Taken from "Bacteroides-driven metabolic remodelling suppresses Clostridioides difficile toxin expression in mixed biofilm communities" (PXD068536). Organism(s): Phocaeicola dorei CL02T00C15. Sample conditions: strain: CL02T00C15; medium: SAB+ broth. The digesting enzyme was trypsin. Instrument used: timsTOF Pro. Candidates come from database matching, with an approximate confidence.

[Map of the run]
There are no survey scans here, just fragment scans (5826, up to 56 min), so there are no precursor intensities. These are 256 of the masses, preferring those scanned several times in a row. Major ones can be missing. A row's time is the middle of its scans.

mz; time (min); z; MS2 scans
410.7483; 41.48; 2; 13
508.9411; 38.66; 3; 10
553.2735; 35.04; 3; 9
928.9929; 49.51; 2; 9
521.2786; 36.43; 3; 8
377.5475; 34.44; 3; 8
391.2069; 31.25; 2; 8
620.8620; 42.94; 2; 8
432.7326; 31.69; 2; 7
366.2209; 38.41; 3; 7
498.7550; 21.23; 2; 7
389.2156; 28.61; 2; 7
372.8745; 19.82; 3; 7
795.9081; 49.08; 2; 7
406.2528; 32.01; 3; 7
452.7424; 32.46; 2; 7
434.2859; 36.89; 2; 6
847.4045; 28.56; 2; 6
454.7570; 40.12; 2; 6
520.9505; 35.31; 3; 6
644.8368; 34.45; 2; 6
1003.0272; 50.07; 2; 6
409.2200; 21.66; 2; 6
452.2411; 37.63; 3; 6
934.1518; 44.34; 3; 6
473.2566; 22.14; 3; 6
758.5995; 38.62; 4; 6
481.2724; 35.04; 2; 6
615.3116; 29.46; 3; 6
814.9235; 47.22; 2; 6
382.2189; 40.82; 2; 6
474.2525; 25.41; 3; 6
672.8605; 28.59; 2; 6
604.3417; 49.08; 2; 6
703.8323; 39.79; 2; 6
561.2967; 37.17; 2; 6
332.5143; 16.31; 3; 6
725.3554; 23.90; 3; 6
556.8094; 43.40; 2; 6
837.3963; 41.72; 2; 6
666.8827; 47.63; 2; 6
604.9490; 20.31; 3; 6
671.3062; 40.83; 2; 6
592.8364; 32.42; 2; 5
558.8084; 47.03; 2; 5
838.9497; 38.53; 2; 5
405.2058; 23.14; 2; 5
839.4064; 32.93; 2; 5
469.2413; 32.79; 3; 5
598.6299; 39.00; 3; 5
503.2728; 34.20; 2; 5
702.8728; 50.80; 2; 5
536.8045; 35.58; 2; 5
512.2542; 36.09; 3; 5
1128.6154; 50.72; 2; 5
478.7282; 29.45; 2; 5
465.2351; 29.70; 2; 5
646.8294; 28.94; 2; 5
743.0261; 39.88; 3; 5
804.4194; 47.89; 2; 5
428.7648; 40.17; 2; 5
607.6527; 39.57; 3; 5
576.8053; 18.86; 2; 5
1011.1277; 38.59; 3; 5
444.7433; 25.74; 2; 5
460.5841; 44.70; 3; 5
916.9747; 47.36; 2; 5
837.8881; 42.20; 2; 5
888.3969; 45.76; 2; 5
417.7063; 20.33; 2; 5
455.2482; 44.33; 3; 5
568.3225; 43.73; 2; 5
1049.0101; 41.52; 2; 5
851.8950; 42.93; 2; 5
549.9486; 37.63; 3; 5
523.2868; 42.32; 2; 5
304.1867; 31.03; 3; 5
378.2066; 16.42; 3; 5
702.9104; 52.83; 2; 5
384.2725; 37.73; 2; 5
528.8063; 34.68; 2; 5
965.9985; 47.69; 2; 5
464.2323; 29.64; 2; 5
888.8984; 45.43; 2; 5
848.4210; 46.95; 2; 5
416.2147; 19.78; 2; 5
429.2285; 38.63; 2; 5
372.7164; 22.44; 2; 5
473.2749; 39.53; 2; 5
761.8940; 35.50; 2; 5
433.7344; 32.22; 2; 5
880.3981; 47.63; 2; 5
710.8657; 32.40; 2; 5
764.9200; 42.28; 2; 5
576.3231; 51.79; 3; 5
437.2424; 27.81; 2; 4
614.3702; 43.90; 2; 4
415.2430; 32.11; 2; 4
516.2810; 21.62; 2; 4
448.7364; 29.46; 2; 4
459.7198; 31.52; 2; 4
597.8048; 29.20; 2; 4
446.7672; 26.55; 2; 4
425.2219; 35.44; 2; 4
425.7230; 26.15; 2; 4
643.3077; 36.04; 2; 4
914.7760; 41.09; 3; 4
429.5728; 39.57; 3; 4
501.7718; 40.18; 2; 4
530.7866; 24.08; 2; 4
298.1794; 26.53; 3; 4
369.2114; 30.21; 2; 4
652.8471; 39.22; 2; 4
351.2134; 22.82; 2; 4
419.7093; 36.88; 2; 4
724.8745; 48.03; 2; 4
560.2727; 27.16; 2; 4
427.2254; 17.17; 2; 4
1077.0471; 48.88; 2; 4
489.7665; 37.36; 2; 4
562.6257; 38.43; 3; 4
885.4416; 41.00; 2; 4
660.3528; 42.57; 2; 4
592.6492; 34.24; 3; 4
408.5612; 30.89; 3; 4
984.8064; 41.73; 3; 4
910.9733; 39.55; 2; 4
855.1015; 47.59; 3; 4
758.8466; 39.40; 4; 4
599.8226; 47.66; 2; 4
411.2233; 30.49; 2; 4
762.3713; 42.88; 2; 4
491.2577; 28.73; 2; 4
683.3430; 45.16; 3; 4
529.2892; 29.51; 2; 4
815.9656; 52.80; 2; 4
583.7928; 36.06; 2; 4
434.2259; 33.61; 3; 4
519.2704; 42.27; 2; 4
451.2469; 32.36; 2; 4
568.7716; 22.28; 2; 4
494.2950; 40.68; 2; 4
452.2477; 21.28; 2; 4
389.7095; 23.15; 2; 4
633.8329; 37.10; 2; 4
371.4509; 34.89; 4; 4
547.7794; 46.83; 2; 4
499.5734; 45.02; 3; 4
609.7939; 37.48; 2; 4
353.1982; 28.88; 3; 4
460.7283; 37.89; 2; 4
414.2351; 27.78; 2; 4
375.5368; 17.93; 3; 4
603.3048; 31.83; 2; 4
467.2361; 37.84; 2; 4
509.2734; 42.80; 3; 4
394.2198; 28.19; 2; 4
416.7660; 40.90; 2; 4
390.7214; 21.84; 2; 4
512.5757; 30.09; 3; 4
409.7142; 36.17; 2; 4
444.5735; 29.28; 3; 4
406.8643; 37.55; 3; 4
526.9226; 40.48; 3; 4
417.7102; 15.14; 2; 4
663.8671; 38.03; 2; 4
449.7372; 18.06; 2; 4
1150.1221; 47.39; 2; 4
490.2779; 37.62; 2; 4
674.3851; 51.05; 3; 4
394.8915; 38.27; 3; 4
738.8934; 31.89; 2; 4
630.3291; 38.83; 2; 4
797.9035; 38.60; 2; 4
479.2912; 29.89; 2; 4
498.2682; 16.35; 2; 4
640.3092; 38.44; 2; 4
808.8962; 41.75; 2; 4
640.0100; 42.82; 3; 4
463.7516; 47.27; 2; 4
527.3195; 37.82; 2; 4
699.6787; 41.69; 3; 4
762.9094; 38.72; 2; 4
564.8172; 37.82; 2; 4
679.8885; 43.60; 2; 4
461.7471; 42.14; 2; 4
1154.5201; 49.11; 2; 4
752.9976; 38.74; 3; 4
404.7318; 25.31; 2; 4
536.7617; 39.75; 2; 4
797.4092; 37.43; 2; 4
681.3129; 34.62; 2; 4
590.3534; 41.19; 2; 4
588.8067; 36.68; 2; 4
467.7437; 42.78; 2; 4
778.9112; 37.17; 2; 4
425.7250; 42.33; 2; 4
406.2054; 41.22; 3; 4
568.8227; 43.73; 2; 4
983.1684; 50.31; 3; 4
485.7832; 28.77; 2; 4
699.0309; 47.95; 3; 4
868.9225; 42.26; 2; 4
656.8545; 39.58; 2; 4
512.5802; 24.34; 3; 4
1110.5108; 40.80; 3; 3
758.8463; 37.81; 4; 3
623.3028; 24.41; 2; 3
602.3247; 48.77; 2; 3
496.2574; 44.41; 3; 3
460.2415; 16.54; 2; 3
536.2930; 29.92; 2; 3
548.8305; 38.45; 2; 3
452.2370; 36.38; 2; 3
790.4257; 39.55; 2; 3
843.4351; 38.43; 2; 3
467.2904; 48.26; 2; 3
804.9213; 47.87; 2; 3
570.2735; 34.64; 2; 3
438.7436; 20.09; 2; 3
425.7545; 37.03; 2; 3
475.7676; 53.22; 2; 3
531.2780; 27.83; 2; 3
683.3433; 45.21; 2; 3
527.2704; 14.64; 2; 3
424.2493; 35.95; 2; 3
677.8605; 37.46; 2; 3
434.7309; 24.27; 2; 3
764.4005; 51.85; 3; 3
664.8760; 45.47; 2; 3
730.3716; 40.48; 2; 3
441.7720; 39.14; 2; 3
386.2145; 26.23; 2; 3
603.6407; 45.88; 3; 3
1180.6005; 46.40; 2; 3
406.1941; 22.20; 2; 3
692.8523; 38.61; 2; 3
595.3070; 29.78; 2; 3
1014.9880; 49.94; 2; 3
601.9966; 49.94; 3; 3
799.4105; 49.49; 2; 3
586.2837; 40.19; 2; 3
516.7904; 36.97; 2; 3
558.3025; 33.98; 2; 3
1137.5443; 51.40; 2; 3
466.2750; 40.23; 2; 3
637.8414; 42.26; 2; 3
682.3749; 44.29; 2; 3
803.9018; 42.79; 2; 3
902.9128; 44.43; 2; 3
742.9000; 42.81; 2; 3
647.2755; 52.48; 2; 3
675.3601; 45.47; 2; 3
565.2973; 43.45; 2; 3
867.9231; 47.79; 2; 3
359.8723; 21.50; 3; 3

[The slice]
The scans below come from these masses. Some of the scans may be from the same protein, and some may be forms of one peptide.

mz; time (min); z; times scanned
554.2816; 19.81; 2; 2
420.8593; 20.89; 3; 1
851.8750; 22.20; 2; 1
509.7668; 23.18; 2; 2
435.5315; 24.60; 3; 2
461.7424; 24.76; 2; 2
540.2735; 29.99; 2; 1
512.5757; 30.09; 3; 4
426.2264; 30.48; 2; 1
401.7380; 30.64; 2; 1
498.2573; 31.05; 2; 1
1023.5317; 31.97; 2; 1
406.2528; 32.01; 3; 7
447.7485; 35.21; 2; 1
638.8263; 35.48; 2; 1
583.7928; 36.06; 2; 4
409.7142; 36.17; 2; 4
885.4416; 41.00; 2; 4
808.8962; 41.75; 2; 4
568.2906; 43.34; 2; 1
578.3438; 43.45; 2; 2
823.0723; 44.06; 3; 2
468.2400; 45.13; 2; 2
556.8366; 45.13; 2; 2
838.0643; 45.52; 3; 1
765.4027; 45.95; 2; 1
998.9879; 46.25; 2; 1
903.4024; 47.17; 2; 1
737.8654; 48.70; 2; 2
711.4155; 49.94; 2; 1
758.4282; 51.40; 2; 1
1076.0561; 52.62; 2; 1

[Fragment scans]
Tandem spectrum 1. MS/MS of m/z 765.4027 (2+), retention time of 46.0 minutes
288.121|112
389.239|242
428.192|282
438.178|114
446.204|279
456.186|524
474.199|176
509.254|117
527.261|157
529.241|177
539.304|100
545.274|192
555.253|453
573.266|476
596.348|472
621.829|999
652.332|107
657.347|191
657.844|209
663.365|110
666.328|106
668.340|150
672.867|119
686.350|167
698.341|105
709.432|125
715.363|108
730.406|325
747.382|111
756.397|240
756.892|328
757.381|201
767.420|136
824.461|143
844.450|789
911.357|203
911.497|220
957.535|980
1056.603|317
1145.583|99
Matched peaks: 389.239 [y3 +ELK] | 730.406 [y6 +NNI] | 844.450 [y7 +N] | 957.535 [y8 +L] | 1056.603 [y9 +V] | 288.121 [b3 +EGT] | 474.199 [b4 +W] | 573.266 [b5 +V] | 686.350 [b6 +L] | 663.365 [y11-18^2] | 456.186 [b4-18] | 555.253 [b5-18] | 668.340 [b6-18] | 446.204 [a4] | 545.274 [a5] | 756.397 [prec-18^2] | 756.892 [prec-17^2]
Candidate sequences:
  EGTWVLNNNIELK, 99%
Protein: Choice-of-anchor J domain-containing protein (QNN11_11175, A0AA95HSK8)

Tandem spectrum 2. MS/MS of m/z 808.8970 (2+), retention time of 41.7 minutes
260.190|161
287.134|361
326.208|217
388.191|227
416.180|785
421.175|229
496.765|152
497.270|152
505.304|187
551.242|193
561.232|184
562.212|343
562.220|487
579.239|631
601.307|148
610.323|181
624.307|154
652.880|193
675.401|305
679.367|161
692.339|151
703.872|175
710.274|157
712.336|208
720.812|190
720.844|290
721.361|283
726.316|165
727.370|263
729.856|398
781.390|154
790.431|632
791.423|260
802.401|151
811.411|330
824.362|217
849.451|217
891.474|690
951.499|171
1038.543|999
Matched peaks: 675.401 [y7] | 790.431 [y8 +D] | 891.474 [y9 +T] | 1038.543 [y10 +F] | 601.307 [y11^2 +Y] | 729.856 [y13^2 +QE] | 287.134 [b3 +SAQ] | 416.180 [b4 +E] | 579.239 [b5 +Y] | 726.316 [b6 +F] | 720.844 [y13-18^2] | 561.232 [b5-18] | 562.212 [b5-17] | 551.242 [a5]
Candidate sequences:
  SAQEYFTDGITASVK, 99%
Protein: SusD/RagB family nutrient-binding outer membrane lipoprotein (CE91St7_06630, A0A0K2HFU7)

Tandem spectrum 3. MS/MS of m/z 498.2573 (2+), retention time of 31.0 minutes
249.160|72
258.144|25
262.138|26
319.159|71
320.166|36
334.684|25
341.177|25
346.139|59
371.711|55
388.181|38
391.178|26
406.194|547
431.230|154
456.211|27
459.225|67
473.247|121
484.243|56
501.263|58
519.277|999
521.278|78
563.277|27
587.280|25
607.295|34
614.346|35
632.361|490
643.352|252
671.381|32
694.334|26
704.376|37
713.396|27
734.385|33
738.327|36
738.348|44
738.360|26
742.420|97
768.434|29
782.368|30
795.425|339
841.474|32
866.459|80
Matched peaks: 262.138 [y2 +DK] | 319.159 [y3 +G] | 406.194 [y4 +S] | 519.277 [y5 +L] | 632.361 [y6 +I] | 795.425 [y7 +Y] | 866.459 [y8 +A] | 388.181 [y4-18] | 501.263 [y5-18] | 614.346 [y6-18] | 346.139 [b3-18] | 459.225 [b4-18] | 258.144 [LSG internal]
Candidate sequences:
  EAYILSGDK, 99%
Protein: SusD/RagB family nutrient-binding outer membrane lipoprotein (CE91St7_06630, A0A0K2HFU7)

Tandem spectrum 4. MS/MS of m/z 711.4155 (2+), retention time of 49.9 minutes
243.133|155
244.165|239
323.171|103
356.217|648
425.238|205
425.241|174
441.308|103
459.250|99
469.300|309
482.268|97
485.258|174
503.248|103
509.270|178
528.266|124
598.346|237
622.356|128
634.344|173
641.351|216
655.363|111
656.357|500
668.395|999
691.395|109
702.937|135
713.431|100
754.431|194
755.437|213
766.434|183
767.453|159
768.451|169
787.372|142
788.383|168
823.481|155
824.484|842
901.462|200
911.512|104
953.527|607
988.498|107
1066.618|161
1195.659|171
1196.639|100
Matched peaks: 244.165 [y2 +PK] | 668.395 [y6] | 824.484 [y8 +GV] | 953.527 [y9 +E] | 1066.618 [y10 +L] | 1195.659 [y11 +E] | 356.217 [b3 +IIE] | 469.300 [b4 +L] | 598.346 [b5 +E] | 655.363 [b6 +G] | 754.431 [b7 +V] | 441.308 [a4] | 243.133 [IE internal] | 425.238 [PVLD internal] | 485.258 [IELE internal]
Candidate sequences:
  IIELEGVPVLDPK, 99%
Protein: Ferritin (KSU80_15680, A0AB35CD09)

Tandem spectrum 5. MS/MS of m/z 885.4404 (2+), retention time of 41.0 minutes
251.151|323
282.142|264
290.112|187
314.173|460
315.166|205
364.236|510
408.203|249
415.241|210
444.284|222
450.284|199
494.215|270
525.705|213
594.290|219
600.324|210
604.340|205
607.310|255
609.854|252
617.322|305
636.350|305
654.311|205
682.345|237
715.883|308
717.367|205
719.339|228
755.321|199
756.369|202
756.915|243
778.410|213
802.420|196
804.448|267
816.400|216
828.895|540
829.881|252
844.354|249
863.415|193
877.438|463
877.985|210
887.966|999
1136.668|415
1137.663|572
Matched peaks: 828.895 [y14^2] | 251.151 [b2 +IH] | 364.236 [b3 +I] | 607.310 [b5 +NE] | 682.345 [b12^2]
Candidate sequences:
  IHINEDNDLVISMEK, 90%
Protein: Heat-shock protein (CE91St7_44130, A0A0K2HQ24)

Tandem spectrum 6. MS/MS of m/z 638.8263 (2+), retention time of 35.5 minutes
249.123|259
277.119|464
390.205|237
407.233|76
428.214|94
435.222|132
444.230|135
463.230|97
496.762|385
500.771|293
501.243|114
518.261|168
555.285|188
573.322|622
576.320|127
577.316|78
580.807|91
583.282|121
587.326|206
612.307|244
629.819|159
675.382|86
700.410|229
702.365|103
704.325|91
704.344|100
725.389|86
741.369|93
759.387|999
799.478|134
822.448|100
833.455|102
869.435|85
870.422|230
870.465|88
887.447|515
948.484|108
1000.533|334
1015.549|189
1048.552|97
Matched peaks: 573.322 [y5] | 702.365 [y6 +E] | 759.387 [y7 +G] | 887.447 [y8 +Q] | 444.230 [y8^2] | 1000.533 [y9 +L] | 500.771 [y9^2] | 277.119 [b2 +FE] | 390.205 [b3 +L] | 518.261 [b4 +Q] | 704.325 [b6 +GE] | 741.369 [y7-18] | 869.435 [y8-18] | 870.422 [y8-17] | 435.222 [y8-18^2] | 501.243 [b4-17] | 249.123 [a2] | 629.819 [prec-18^2] | 428.214 [ELQG internal]
Candidate sequences:
  FELQGEPEVTK, 99%
Protein: Choice-of-anchor J domain-containing protein (QNN11_11175, A0AA95HSK8)

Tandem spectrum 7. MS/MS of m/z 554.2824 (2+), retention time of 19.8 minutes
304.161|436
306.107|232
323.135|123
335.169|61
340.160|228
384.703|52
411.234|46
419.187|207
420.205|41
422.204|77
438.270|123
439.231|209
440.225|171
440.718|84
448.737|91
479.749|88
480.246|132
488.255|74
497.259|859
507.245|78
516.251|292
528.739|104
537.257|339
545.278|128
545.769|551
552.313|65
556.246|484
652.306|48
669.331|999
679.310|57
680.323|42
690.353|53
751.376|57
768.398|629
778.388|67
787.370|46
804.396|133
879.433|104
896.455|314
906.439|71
Matched peaks: 304.161 [y2 +ER] | 419.187 [y3 +D] | 556.246 [y4 +H] | 669.331 [y5 +L] | 335.169 [y5^2] | 768.398 [y6 +V] | 384.703 [y6^2] | 896.455 [y7 +Q] | 448.737 [y7^2] | 497.259 [y8^2 +P] | 340.160 [b3 +NPQ] | 439.231 [b4 +V] | 552.313 [b5 +L] | 804.396 [b7 +HD] | 652.306 [y5-17] | 751.376 [y6-17] | 879.433 [y7-17] | 488.255 [y8-18^2] | 323.135 [b3-17] | 422.204 [b4-17] | 787.370 [b7-17] | 411.234 [a4] | 545.278 [prec-18^2] | 545.769 [prec-17^2] | 438.270 [PQVL internal] | 690.353 [PQVLHD internal]
Candidate sequences:
  NPQVLHDER, 99%
Protein: SusD/RagB family nutrient-binding outer membrane lipoprotein (CE91St7_06630, A0A0K2HFU7)

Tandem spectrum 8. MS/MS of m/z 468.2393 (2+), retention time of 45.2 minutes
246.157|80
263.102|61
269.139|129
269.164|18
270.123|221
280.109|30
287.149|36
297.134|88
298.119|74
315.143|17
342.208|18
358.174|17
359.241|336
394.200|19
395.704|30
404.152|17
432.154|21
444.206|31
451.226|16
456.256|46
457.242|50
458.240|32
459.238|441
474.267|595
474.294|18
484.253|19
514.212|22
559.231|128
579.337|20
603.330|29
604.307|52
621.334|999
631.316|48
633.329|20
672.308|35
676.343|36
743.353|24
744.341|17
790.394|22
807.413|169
Matched peaks: 246.157 [y2 +AR] | 359.241 [y3 +L] | 474.267 [y4 +D] | 621.334 [y5 +F] | 807.413 [y6 +W] | 315.143 [b2 +QW] | 342.208 [y3-17] | 456.256 [y4-18] | 457.242 [y4-17] | 603.330 [y5-18] | 604.307 [y5-17] | 790.394 [y6-17] | 297.134 [b2-18] | 298.119 [b2-17] | 444.206 [b3-18] | 559.231 [b4-18] | 672.308 [b5-18] | 743.353 [b6-18] | 744.341 [b6-17] | 287.149 [a2] | 459.238 [prec-18^2] | 263.102 [FD internal]
Candidate sequences:
  QWFDLAR, 99%
Protein: Ferritin (KSU80_15680, A0AB35CD09)

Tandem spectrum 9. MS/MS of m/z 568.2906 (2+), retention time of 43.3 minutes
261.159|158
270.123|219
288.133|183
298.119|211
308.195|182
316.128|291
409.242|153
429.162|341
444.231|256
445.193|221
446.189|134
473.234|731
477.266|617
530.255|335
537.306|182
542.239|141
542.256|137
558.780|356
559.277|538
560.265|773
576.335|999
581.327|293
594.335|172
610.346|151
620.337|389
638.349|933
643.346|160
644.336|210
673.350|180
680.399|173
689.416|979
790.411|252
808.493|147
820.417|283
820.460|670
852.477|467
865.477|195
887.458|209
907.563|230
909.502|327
Matched peaks: 477.266 [y5] | 576.335 [y6 +V] | 689.416 [y7 +L] | 820.460 [y8 +M] | 316.128 [b2 +EW] | 298.119 [b2-18] | 429.162 [b3-18] | 542.239 [b4-18] | 288.133 [a2]
Candidate sequences:
  EWMLVTAGTK, 90%
Protein: Flavin reductase family protein (GKD17_23160, A0A858XU52)

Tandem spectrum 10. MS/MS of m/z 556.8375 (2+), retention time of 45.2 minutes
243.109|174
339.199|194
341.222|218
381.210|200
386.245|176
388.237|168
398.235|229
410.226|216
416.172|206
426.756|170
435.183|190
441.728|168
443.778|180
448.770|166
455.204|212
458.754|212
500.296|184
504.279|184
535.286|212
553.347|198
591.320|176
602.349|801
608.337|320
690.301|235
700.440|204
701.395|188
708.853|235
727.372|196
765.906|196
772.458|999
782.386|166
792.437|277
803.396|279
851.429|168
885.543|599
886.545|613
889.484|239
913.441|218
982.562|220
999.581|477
Matched peaks: 602.349 [y5] | 772.458 [y7 +GL] | 885.543 [y8 +L] | 999.581 [y9 +N] | 500.296 [y9^2] | 341.222 [b3 +INL] | 398.235 [b4 +G] | 982.562 [y9-17] | 381.210 [b4-17] | 608.337 [b6-17] | 886.545 [y8+i]
Candidate sequences:
  INLGLNIVEK, 99%
Protein: 4-diphosphocytidyl-2-C-methyl-D-erythritol kinase (ispE, A0AAE4LQ48)

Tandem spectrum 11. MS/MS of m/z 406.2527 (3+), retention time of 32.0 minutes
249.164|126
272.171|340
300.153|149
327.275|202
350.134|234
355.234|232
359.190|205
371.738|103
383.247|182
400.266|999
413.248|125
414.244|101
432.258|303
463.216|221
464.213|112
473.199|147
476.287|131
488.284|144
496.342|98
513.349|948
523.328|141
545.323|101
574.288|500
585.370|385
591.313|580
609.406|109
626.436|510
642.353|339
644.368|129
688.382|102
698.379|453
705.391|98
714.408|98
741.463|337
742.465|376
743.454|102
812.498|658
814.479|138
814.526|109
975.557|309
Matched peaks: 272.171 [y2 +PR] | 400.266 [y3 +K] | 513.349 [y4 +I] | 626.436 [y5 +L] | 741.463 [y6 +D] | 812.498 [y7 +A] | 975.557 [y8 +Y] | 488.284 [y8^2] | 476.287 [b4] | 591.313 [b5 +D] | 609.406 [y5-17] | 574.288 [b5-17] | 300.153 [ADL internal] | 350.134 [YAD internal] | 463.216 [LYAD internal]
Candidate sequences:
  KLYADLIKPR, 99%
Protein: Flavin reductase family protein (GKD17_23160, A0A858XU52)

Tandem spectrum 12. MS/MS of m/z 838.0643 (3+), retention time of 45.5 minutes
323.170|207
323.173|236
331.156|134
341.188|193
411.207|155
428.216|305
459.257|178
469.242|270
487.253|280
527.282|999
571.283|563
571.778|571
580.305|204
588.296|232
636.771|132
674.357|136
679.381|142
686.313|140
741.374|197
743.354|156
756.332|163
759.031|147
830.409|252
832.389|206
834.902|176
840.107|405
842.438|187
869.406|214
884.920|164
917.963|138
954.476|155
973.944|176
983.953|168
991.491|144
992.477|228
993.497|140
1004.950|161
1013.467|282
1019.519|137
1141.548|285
Matched peaks: 580.305 [y4] | 679.381 [y5 +V] | 842.438 [y6 +Y] | 1141.548 [y9 +PSD] | 571.283 [y9^2] | 1013.467 [y16^2] | 331.156 [b4] | 487.253 [b6 +GV] | 588.296 [b7 +T] | 1004.950 [y16-17^2] | 469.242 [b6-18] | 459.257 [a6] | 832.389 [prec-17^3]
Candidate sequences:
  GSSVGVTYNYQNTPSDYVLEYR, 90%
Protein: Choice-of-anchor J domain-containing protein (QNN11_11175, A0AA95HSK8)

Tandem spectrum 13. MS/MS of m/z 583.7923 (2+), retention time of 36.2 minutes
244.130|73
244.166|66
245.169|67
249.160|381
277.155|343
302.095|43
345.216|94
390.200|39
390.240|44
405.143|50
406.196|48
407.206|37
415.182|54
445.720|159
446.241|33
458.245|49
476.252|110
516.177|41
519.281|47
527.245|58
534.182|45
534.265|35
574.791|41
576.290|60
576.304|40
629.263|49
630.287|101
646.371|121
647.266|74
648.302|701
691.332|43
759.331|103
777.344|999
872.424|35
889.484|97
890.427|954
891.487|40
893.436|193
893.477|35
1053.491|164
Matched peaks: 244.166 [y2 +PK] | 345.216 [y3 +T] | 476.252 [y4 +M] | 648.302 [y6 +GD] | 777.344 [y7 +E] | 890.427 [y8 +I] | 445.720 [y8^2] | 1053.491 [y9 +Y] | 527.245 [y9^2] | 277.155 [b2 +LY] | 390.240 [b3 +I] | 519.281 [b4 +E] | 576.304 [b5 +G] | 691.332 [b6 +D] | 458.245 [y4-18] | 630.287 [y6-18] | 759.331 [y7-18] | 872.424 [y8-18] | 249.160 [a2] | 574.791 [prec-18^2] | 302.095 [EGD internal] | 405.143 [GDMT internal] | 406.196 [YIE internal] | 415.182 [IEGD internal]
Candidate sequences:
  LYIEGDMTPK, 99%
Protein: DUF1573 domain-containing protein (FSA04_01395, A0A5C6LJD8)

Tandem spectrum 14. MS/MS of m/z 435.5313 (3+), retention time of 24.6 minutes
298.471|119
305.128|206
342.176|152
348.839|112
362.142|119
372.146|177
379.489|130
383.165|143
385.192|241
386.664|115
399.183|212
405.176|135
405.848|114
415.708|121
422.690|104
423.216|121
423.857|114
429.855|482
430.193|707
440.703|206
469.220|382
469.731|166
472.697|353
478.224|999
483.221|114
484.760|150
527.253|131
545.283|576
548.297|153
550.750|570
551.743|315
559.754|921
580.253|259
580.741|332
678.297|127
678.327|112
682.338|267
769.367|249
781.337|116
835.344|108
Matched peaks: 545.283 [y5] | 682.338 [y6 +H] | 769.367 [y7 +S] | 385.192 [y7^2] | 478.224 [y9^2 +GE] | 559.754 [y10^2 +Y] | 440.703 [y8-18^2] | 469.220 [y9-18^2] | 550.750 [y10-18^2] | 429.855 [prec-17^3] | 430.193 [prec-17^3+i]
Candidate sequences:
  WYGESHGGFHK, 99%
Protein: Flavin reductase family protein (GKD17_23160, A0A858XU52)

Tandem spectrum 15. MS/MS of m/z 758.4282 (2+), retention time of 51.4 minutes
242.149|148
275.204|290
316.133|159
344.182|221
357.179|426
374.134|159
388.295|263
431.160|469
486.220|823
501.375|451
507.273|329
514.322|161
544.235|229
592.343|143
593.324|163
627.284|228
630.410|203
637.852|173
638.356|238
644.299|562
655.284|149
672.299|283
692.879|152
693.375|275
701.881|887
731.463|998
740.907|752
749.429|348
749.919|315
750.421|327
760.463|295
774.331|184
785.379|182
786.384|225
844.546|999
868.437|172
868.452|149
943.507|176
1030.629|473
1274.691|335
Matched peaks: 275.204 [y2 +KK] | 388.295 [y3 +L] | 501.375 [y4 +L] | 630.410 [y5 +E] | 731.463 [y6 +T] | 844.546 [y7 +L] | 1030.629 [y8 +W] | 1274.691 [y10 +DE] | 637.852 [y10^2] | 701.881 [y11^2 +Q] | 242.149 [b2 +LQ] | 357.179 [b3 +D] | 486.220 [b4 +E] | 672.299 [b5 +W] | 785.379 [b6 +L] | 692.879 [y11-18^2] | 693.375 [y11-17^2] | 644.299 [a5] | 749.429 [prec-18^2] | 749.919 [prec-17^2] | 344.182 [LTE internal] | 544.235 [DEWL internal] | 638.356 [y10^2+i] | 750.421 [prec-17^2+i]
Candidate sequences:
  LQDEWLTELLKK, 99%
Protein: SusD/RagB family nutrient-binding outer membrane lipoprotein (CE91St7_06630, A0A0K2HFU7)

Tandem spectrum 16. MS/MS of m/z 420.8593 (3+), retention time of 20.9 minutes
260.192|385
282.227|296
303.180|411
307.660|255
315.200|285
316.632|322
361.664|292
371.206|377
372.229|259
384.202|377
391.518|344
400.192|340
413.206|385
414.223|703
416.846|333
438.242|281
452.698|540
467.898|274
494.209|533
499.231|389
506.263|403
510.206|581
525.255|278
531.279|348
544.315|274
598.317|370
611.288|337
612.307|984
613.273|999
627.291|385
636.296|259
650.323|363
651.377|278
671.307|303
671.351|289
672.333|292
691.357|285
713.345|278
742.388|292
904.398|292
Matched peaks: 613.273 [y5] | 904.398 [y8 +AGY] | 452.698 [y8^2] | 510.206 [y9^2 +D]
Candidate sequences:
  AAVDAGYADHDR, 90%
Protein: Electron transfer flavoprotein subunit alpha/FixB family protein (F2Y51_22165, A0A4Q5HL30)

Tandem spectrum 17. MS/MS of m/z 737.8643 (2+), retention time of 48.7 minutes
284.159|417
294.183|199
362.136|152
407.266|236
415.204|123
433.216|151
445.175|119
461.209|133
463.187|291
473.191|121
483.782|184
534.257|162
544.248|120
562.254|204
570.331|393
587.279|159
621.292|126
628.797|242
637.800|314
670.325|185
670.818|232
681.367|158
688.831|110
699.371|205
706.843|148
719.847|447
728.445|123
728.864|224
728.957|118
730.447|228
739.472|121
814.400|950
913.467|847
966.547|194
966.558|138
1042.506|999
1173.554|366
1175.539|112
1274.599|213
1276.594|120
Matched peaks: 294.183 [y2 +FK] | 407.266 [y3 +L] | 570.331 [y4 +Y] | 699.371 [y5 +E] | 814.400 [y6 +D] | 913.467 [y7 +V] | 1042.506 [y8 +E] | 1173.554 [y9 +M] | 587.279 [y9^2] | 1274.599 [y10 +T] | 637.800 [y10^2] | 433.216 [b4] | 562.254 [b5 +E] | 681.367 [y5-18] | 628.797 [y10-18^2] | 284.159 [b3-18] | 415.204 [b4-18] | 544.248 [b5-18] | 534.257 [a5] | 728.864 [prec-18^2] | 362.136 [TME internal] | 461.209 [TMEV internal] | 463.187 [TTME internal] | 473.191 [EVDE internal]
Candidate sequences:
  VTTMEVDEYLFK, 99%
Protein: Choice-of-anchor J domain-containing protein (QNN11_11175, A0AA95HSK8)

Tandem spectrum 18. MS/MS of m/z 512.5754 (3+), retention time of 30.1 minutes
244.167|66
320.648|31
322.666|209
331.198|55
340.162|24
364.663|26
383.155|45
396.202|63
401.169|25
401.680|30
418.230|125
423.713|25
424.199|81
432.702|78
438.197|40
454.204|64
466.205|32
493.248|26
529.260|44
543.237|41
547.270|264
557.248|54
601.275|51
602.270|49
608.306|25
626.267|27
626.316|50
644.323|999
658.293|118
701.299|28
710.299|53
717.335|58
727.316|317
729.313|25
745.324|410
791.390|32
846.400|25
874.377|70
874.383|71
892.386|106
Matched peaks: 244.167 [y2 +PK] | 331.198 [y3 +S] | 418.230 [y4 +S] | 547.270 [y5 +E] | 644.323 [y6 +P] | 322.666 [y6^2] | 791.390 [y7 +F] | 396.202 [y7^2] | 340.162 [b3 +TTH] | 454.204 [b4 +N] | 601.275 [b5 +F] | 658.293 [b6 +G] | 745.324 [b7 +S] | 892.386 [b8 +F] | 529.260 [y5-18] | 626.316 [y6-18] | 320.648 [b6-18^2] | 727.316 [b7-18] | 874.383 [b8-18] | 717.335 [a7] | 401.169 [PESS internal]
Candidate sequences:
  TTHNFGSFPESSPK, 99%
Protein: DUF1573 domain-containing protein (FSA04_01395, A0A5C6LJD8)

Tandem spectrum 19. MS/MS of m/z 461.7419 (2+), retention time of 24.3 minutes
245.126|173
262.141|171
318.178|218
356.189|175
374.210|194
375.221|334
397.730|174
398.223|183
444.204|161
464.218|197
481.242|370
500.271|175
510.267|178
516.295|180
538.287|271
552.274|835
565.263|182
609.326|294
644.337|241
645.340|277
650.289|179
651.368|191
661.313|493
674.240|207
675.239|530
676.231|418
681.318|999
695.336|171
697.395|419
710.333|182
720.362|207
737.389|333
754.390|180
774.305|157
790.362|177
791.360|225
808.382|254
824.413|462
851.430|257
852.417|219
Matched peaks: 318.178 [y3 +NGK] | 481.242 [y4 +Y] | 552.274 [y5 +A] | 681.318 [y6 +E] | 851.430 [y8 +GL] | 464.218 [y4-17]
Candidate sequences:
  AGLEAYNGK, 90%
Protein: Choice-of-anchor J domain-containing protein (QNN11_11175, A0AA95HSK8)

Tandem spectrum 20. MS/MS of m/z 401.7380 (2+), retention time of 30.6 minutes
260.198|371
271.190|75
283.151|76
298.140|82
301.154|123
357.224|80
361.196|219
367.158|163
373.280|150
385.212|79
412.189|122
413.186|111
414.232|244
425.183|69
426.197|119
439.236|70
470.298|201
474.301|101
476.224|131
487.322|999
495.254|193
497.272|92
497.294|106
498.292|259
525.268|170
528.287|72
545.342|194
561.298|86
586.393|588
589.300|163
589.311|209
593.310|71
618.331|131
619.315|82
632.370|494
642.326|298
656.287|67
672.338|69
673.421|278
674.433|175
Matched peaks: 260.198 [y2 +LK] | 373.280 [y3 +I] | 487.322 [y4 +N] | 586.393 [y5 +V] | 673.421 [y6 +S] | 470.298 [y4-17] | 298.140 [b3-18] | 412.189 [b4-18] | 525.268 [b5-18] | 414.232 [SVNI internal]
Candidate sequences:
  ESVNILK, 99%
Protein: Ferritin (KSU80_15680, A0AB35CD09)

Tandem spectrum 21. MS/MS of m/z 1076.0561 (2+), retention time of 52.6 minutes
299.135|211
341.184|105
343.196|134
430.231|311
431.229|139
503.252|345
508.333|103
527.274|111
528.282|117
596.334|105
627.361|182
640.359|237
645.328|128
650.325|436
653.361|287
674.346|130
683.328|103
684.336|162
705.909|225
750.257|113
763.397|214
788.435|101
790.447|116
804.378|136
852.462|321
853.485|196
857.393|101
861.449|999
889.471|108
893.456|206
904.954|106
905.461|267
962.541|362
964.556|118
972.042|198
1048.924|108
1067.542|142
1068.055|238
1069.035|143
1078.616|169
Matched peaks: 503.252 [y4] | 650.325 [y5 +F] | 763.397 [y6 +I] | 861.449 [y15^2] | 904.954 [y16^2 +S] | 343.196 [b4] | 430.231 [b5 +S] | 527.274 [b6 +P] | 640.359 [b7 +L] | 1067.542 [prec-17^2]
Candidate sequences:
  ATGLSPLFTENGSIIFEQAR, 90%
Protein: Flavin reductase family protein (GKD17_23160, A0A858XU52)

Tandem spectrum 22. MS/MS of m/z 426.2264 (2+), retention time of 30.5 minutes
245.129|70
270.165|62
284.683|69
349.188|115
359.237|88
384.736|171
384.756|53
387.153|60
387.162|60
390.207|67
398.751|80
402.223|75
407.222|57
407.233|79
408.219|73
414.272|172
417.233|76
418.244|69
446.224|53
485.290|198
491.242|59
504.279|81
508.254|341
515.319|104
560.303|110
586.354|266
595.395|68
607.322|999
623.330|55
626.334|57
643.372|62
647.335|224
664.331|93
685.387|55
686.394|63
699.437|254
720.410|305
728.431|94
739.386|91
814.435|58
Matched peaks: 508.254 [y4] | 607.322 [y5 +V] | 720.410 [y6 +L] | 245.129 [b2 +ML]
Candidate sequences:
  MLVDAFR, 85%
Protein: Uncharacterized protein (GKD17_09095, A0A858XLK4)

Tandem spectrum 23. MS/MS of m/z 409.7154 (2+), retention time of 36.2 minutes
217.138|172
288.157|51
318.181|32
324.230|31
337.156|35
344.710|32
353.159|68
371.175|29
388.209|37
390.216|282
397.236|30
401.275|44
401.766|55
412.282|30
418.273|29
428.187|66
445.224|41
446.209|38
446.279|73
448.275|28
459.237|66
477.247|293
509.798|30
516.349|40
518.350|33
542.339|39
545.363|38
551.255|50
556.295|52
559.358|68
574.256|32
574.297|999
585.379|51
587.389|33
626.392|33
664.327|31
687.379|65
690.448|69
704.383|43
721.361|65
Matched peaks: 390.216 [y3 +WGK] | 477.247 [y4 +S] | 574.297 [y5 +P] | 687.379 [y6 +L] | 459.237 [y4-18] | 556.295 [y5-18] | 217.138 [a2]
Candidate sequences:
  MLPSWGK, 98%
Protein: Choice-of-anchor J domain-containing protein (QNN11_11175, A0AA95HSK8)

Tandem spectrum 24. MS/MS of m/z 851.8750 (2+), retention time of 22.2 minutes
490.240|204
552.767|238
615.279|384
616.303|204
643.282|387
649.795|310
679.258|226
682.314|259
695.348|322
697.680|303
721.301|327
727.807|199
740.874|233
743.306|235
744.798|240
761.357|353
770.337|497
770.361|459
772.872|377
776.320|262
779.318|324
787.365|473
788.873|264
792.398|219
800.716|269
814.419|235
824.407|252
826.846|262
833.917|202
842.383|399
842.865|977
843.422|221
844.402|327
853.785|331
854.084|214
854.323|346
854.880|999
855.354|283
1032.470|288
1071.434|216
Matched peaks: 761.357 [y6] | 1032.470 [y9 +AAE] | 649.795 [y11^2 +EH] | 787.365 [y13^2 +FQ] | 1071.434 [b9] | 743.306 [b12^2 +YNH] | 615.279 [y5-17] | 842.865 [prec-18^2]
Candidate sequences:
  EFQEHAAEEYNHAK, 90%
Protein: Ferritin (KSU80_15680, A0AB35CD09)

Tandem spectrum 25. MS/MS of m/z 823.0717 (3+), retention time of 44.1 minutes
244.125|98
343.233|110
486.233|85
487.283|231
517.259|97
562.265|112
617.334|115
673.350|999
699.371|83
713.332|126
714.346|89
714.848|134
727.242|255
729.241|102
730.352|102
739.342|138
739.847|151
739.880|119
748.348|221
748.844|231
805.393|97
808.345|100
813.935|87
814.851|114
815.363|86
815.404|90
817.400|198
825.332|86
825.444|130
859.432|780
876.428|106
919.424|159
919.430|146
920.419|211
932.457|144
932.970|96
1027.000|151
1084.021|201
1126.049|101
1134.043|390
Matched peaks: 343.233 [y3 +PVK] | 487.283 [y5 +GS] | 673.350 [y7 +GE] | 859.432 [y8 +W] | 932.457 [y17^2] | 1134.043 [y21^2] | 517.259 [b5] | 748.348 [b14^2] | 699.371 [b7-18] | 739.342 [b14-18^2] | 817.400 [prec-17^3] | 486.233 [LWGE internal] | 739.847 [b14-18^2+i] | 748.844 [b14^2+i]
Candidate sequences:
  TVTNTSLGDKDYEALWGEGSPVK, 90%
Protein: Choice-of-anchor J domain-containing protein (QNN11_11175, A0AA95HSK8)

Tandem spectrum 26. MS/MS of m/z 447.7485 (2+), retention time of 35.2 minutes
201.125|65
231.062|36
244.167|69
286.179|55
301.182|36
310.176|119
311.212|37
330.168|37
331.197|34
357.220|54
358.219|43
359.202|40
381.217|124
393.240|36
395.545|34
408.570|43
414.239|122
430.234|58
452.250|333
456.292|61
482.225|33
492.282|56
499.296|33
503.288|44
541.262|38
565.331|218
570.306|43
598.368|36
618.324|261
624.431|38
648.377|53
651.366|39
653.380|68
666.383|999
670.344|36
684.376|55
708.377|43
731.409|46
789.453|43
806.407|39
Matched peaks: 310.176 [y2 +YK] | 381.217 [y3 +A] | 452.250 [y4 +A] | 565.331 [y5 +I] | 666.383 [y6 +T] | 330.168 [b3 +DIT] | 648.377 [y6-18] | 201.125 [a2] | 286.179 [TIA internal]
Candidate sequences:
  DITIAAYK, 99%
Protein: SusD/RagB family nutrient-binding outer membrane lipoprotein (CE91St7_06630, A0A0K2HFU7)

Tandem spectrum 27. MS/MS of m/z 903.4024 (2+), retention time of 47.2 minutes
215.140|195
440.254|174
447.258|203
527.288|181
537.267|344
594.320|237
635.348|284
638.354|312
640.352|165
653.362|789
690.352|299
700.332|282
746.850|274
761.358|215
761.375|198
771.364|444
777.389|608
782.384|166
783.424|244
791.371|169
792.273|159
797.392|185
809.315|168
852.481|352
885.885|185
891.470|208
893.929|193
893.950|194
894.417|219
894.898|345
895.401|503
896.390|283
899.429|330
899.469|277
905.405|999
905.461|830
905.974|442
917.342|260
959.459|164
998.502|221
Matched peaks: 537.267 [y4] | 700.332 [y5 +Y] | 771.364 [y6 +A] | 899.429 [y7 +Q] | 998.502 [y8 +V] | 894.898 [prec-17^2] | 895.401 [prec-17^2+i]
Candidate sequences:
  NDYN(deam)SNVVQAYFDQK, 35%
  N(deam)DYNSNVVQAYFDQK, 20%
  NDYNSN(deam)VVQAYFDQK, 20%
Protein: SusD/RagB family nutrient-binding outer membrane lipoprotein (CE91St7_06630, A0A0K2HFU7), if the peptide is right

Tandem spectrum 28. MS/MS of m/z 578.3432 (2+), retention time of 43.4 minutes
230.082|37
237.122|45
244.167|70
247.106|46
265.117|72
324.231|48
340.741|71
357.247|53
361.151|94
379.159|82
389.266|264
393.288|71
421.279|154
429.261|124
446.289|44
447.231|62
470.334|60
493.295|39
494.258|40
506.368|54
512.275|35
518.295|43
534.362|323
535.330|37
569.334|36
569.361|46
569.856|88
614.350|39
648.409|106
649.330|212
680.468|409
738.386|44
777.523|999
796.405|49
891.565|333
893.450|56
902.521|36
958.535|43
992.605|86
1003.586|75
Matched peaks: 244.167 [y2 +PK] | 357.247 [y3 +L] | 470.334 [y4 +L] | 680.468 [y6 +PL] | 340.741 [y6^2] | 777.523 [y7 +P] | 389.266 [y7^2] | 891.565 [y8 +N] | 446.289 [y8^2] | 992.605 [y9 +T] | 265.117 [b2 +YT] | 379.159 [b3 +N] | 247.106 [b2-18] | 361.151 [b3-18] | 237.122 [a2] | 569.334 [prec-18^2] | 421.279 [PPLL internal] | 534.362 [PPLLL internal]
Candidate sequences:
  YTNPPLLLPK, 99%
Protein: SusD/RagB family nutrient-binding outer membrane lipoprotein (CE91St7_06630, A0A0K2HFU7)

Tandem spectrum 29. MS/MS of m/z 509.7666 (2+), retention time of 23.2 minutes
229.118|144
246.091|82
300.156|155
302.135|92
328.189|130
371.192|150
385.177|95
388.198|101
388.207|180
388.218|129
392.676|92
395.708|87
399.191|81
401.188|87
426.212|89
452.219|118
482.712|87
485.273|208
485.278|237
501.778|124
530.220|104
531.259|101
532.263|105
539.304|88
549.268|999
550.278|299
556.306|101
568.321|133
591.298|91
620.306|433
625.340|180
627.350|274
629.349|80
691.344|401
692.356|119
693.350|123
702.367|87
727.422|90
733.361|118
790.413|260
Matched peaks: 452.219 [y4] | 549.268 [y5 +P] | 620.306 [y6 +A] | 691.344 [y7 +A] | 790.413 [y8 +V] | 395.708 [y8^2] | 229.118 [b2 +VE] | 328.189 [b3 +V] | 388.218 [y4-64] | 485.273 [y5-64] | 531.259 [y5-18] | 556.306 [y6-64] | 627.350 [y7-64] | 300.156 [EVA internal] | 371.192 [EVAA internal]
Candidate sequences:
  VEVAAPGM(ox)TK, 98%
Protein: Heat-shock protein (CE91St7_44130, A0A0K2HQ24)

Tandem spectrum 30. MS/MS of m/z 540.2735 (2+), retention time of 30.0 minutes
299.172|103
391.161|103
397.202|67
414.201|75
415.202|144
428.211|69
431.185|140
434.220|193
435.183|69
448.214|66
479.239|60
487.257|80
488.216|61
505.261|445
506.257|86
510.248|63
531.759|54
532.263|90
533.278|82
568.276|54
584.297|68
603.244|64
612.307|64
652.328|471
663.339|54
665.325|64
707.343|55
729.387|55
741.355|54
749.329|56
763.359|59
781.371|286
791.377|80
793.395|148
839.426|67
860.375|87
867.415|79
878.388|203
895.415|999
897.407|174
Matched peaks: 434.220 [y4] | 505.261 [y5 +A] | 652.328 [y6 +F] | 781.371 [y7 +E] | 895.415 [y8 +N] | 448.214 [y8^2] | 299.172 [b3 +ALN] | 428.211 [b4 +E] | 487.257 [y5-18] | 763.359 [y7-18] | 878.388 [y8-17] | 531.759 [prec-17^2] | 391.161 [NEF internal]
Candidate sequences:
  ALNEFASAEK, 99%
Protein: Choice-of-anchor J domain-containing protein (QNN11_11175, A0AA95HSK8)

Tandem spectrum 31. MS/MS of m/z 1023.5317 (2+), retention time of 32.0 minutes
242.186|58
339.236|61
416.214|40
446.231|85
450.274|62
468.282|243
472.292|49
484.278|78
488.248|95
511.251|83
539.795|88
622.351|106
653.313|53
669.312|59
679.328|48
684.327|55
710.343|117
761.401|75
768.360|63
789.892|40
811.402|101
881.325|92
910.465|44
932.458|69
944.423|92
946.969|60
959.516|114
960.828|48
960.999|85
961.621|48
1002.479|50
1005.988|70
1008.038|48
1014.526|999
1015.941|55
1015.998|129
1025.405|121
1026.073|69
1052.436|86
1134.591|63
Matched peaks: 446.231 [y5] | 710.343 [y7 +TY] | 910.465 [y9 +TV] | 789.892 [y16^2] | 468.282 [b4] | 622.351 [b6 +PG] | 1134.591 [y11-17] | 450.274 [b4-18] | 1014.526 [prec-18^2] | 242.186 [IK internal] | 339.236 [PIK internal]
Candidate sequences:
  EPIKPGESGQITVTYNGAGK, 90%
Protein: DUF1573 domain-containing protein (FSA04_01395, A0A5C6LJD8)

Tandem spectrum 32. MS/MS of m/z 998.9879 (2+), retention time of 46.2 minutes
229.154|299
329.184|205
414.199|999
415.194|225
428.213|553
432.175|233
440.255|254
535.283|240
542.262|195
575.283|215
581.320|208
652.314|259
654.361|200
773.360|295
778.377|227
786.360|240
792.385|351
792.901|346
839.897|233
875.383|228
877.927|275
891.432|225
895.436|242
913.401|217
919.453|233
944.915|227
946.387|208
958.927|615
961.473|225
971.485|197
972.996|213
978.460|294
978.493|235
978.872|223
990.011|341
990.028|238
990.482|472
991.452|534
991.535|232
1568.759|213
Matched peaks: 971.485 [y9] | 792.385 [y15^2] | 414.199 [b4] | 895.436 [b9] | 778.377 [b8-18] | 990.482 [prec-17^2]
Candidate sequences:
  NIGEPDVAVMYGVSGYPTK, 55%
  TPHEAFM(ox)RDIESYTRK, 5%
Protein: AhpC/TSA family protein (DWW04_14350, A0A412Z3Z7), if the peptide is right

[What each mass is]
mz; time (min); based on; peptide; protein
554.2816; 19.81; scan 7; NPQVLHDER; SusD/RagB family nutrient-binding outer membrane lipoprotein (A0A0K2HFU7)
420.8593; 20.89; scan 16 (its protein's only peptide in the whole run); AAVDAGYADHDR; Electron transfer flavoprotein subunit alpha/FixB family protein (A0A4Q5HL30) (rests on one peptide)
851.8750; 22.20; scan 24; EFQEHAAEEYNHAK; Ferritin (A0AB35CD09)
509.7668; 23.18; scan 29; VEVAAPGM(ox)TK; Heat-shock protein (A0A0K2HQ24)
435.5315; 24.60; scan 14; WYGESHGGFHK; Flavin reductase family protein (A0A858XU52)
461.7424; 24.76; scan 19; AGLEAYNGK; Choice-of-anchor J domain-containing protein (A0AA95HSK8)
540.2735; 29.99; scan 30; ALNEFASAEK; Choice-of-anchor J domain-containing protein (A0AA95HSK8)
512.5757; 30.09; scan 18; TTHNFGSFPESSPK; DUF1573 domain-containing protein (A0A5C6LJD8)
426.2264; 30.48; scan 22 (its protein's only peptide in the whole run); MLVDAFR; Uncharacterized protein (A0A858XLK4) (rests on one peptide)
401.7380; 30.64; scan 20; ESVNILK; Ferritin (A0AB35CD09)
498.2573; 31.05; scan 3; EAYILSGDK; SusD/RagB family nutrient-binding outer membrane lipoprotein (A0A0K2HFU7)
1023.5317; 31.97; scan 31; EPIKPGESGQITVTYNGAGK; DUF1573 domain-containing protein (A0A5C6LJD8)
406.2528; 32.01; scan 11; KLYADLIKPR; Flavin reductase family protein (A0A858XU52)
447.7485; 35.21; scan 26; DITIAAYK; SusD/RagB family nutrient-binding outer membrane lipoprotein (A0A0K2HFU7)
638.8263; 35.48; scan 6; FELQGEPEVTK; Choice-of-anchor J domain-containing protein (A0AA95HSK8)
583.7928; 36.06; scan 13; LYIEGDMTPK; DUF1573 domain-containing protein (A0A5C6LJD8)
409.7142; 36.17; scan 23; MLPSWGK; Choice-of-anchor J domain-containing protein (A0AA95HSK8)
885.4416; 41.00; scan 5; IHINEDNDLVISMEK; Heat-shock protein (A0A0K2HQ24)
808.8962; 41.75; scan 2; SAQEYFTDGITASVK; SusD/RagB family nutrient-binding outer membrane lipoprotein (A0A0K2HFU7)
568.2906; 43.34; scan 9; EWMLVTAGTK; Flavin reductase family protein (A0A858XU52)
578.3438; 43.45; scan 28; YTNPPLLLPK; SusD/RagB family nutrient-binding outer membrane lipoprotein (A0A0K2HFU7)
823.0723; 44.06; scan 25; TVTNTSLGDKDYEALWGEGSPVK; Choice-of-anchor J domain-containing protein (A0AA95HSK8)
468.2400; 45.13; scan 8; QWFDLAR; Ferritin (A0AB35CD09)
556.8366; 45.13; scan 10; INLGLNIVEK; ispE
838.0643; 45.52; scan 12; GSSVGVTYNYQNTPSDYVLEYR; Choice-of-anchor J domain-containing protein (A0AA95HSK8)
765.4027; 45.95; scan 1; EGTWVLNNNIELK; Choice-of-anchor J domain-containing protein (A0AA95HSK8)
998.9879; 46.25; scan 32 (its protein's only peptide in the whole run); NIGEPDVAVMYGVSGYPTK (uncertain); AhpC/TSA family protein (A0A412Z3Z7), if the peptide is right (rests on one peptide)
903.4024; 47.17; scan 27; NDYN(deam)SNVVQAYFDQK (only a guess); SusD/RagB family nutrient-binding outer membrane lipoprotein (A0A0K2HFU7), if the peptide is right
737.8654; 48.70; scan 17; VTTMEVDEYLFK; Choice-of-anchor J domain-containing protein (A0AA95HSK8)
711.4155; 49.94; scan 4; IIELEGVPVLDPK; Ferritin (A0AB35CD09)
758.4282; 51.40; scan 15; LQDEWLTELLKK; SusD/RagB family nutrient-binding outer membrane lipoprotein (A0A0K2HFU7)
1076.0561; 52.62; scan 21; ATGLSPLFTENGSIIFEQAR; Flavin reductase family protein (A0A858XU52)

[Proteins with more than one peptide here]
- Scans 1, 6, 12, 17, 19, 23, 25 and 30: 8 peptides of Choice-of-anchor J domain-containing protein (QNN11_11175, A0AA95HSK8). These scans cover residues 79-88, 97-148, 325-333, 449-473 and 620-630 of its 630 residues.
- Scans 2, 3, 7, 15, 26 and 28: 6 peptides of SusD/RagB family nutrient-binding outer membrane lipoprotein (CE91St7_06630, A0A0K2HFU7). These scans cover residues 156-165, 450-464, 493-513, 584-591 and 604-612 of its 628 residues. Scan 27 may belong here too.
- Scans 4, 8, 20 and 24: 4 peptides of Ferritin (KSU80_15680, A0AB35CD09). These scans cover residues 4-10, 54-67 and 73-92 of its 170 residues.
- Scans 5 and 29: 2 peptides of Heat-shock protein (CE91St7_44130, A0A0K2HQ24). These scans cover residues 46-55 and 60-74 of its 147 residues.
- Scans 9, 11, 14 and 21: 4 peptides of Flavin reductase family protein (GKD17_23160, A0A858XU52). These scans cover residues 20-29, 100-119, 126-135 and 146-156 of its 168 residues.
- Scans 13, 18 and 31: 3 peptides of DUF1573 domain-containing protein (FSA04_01395, A0A5C6LJD8). These scans cover residues 35-48, 82-101 and 123-132 of its 137 residues.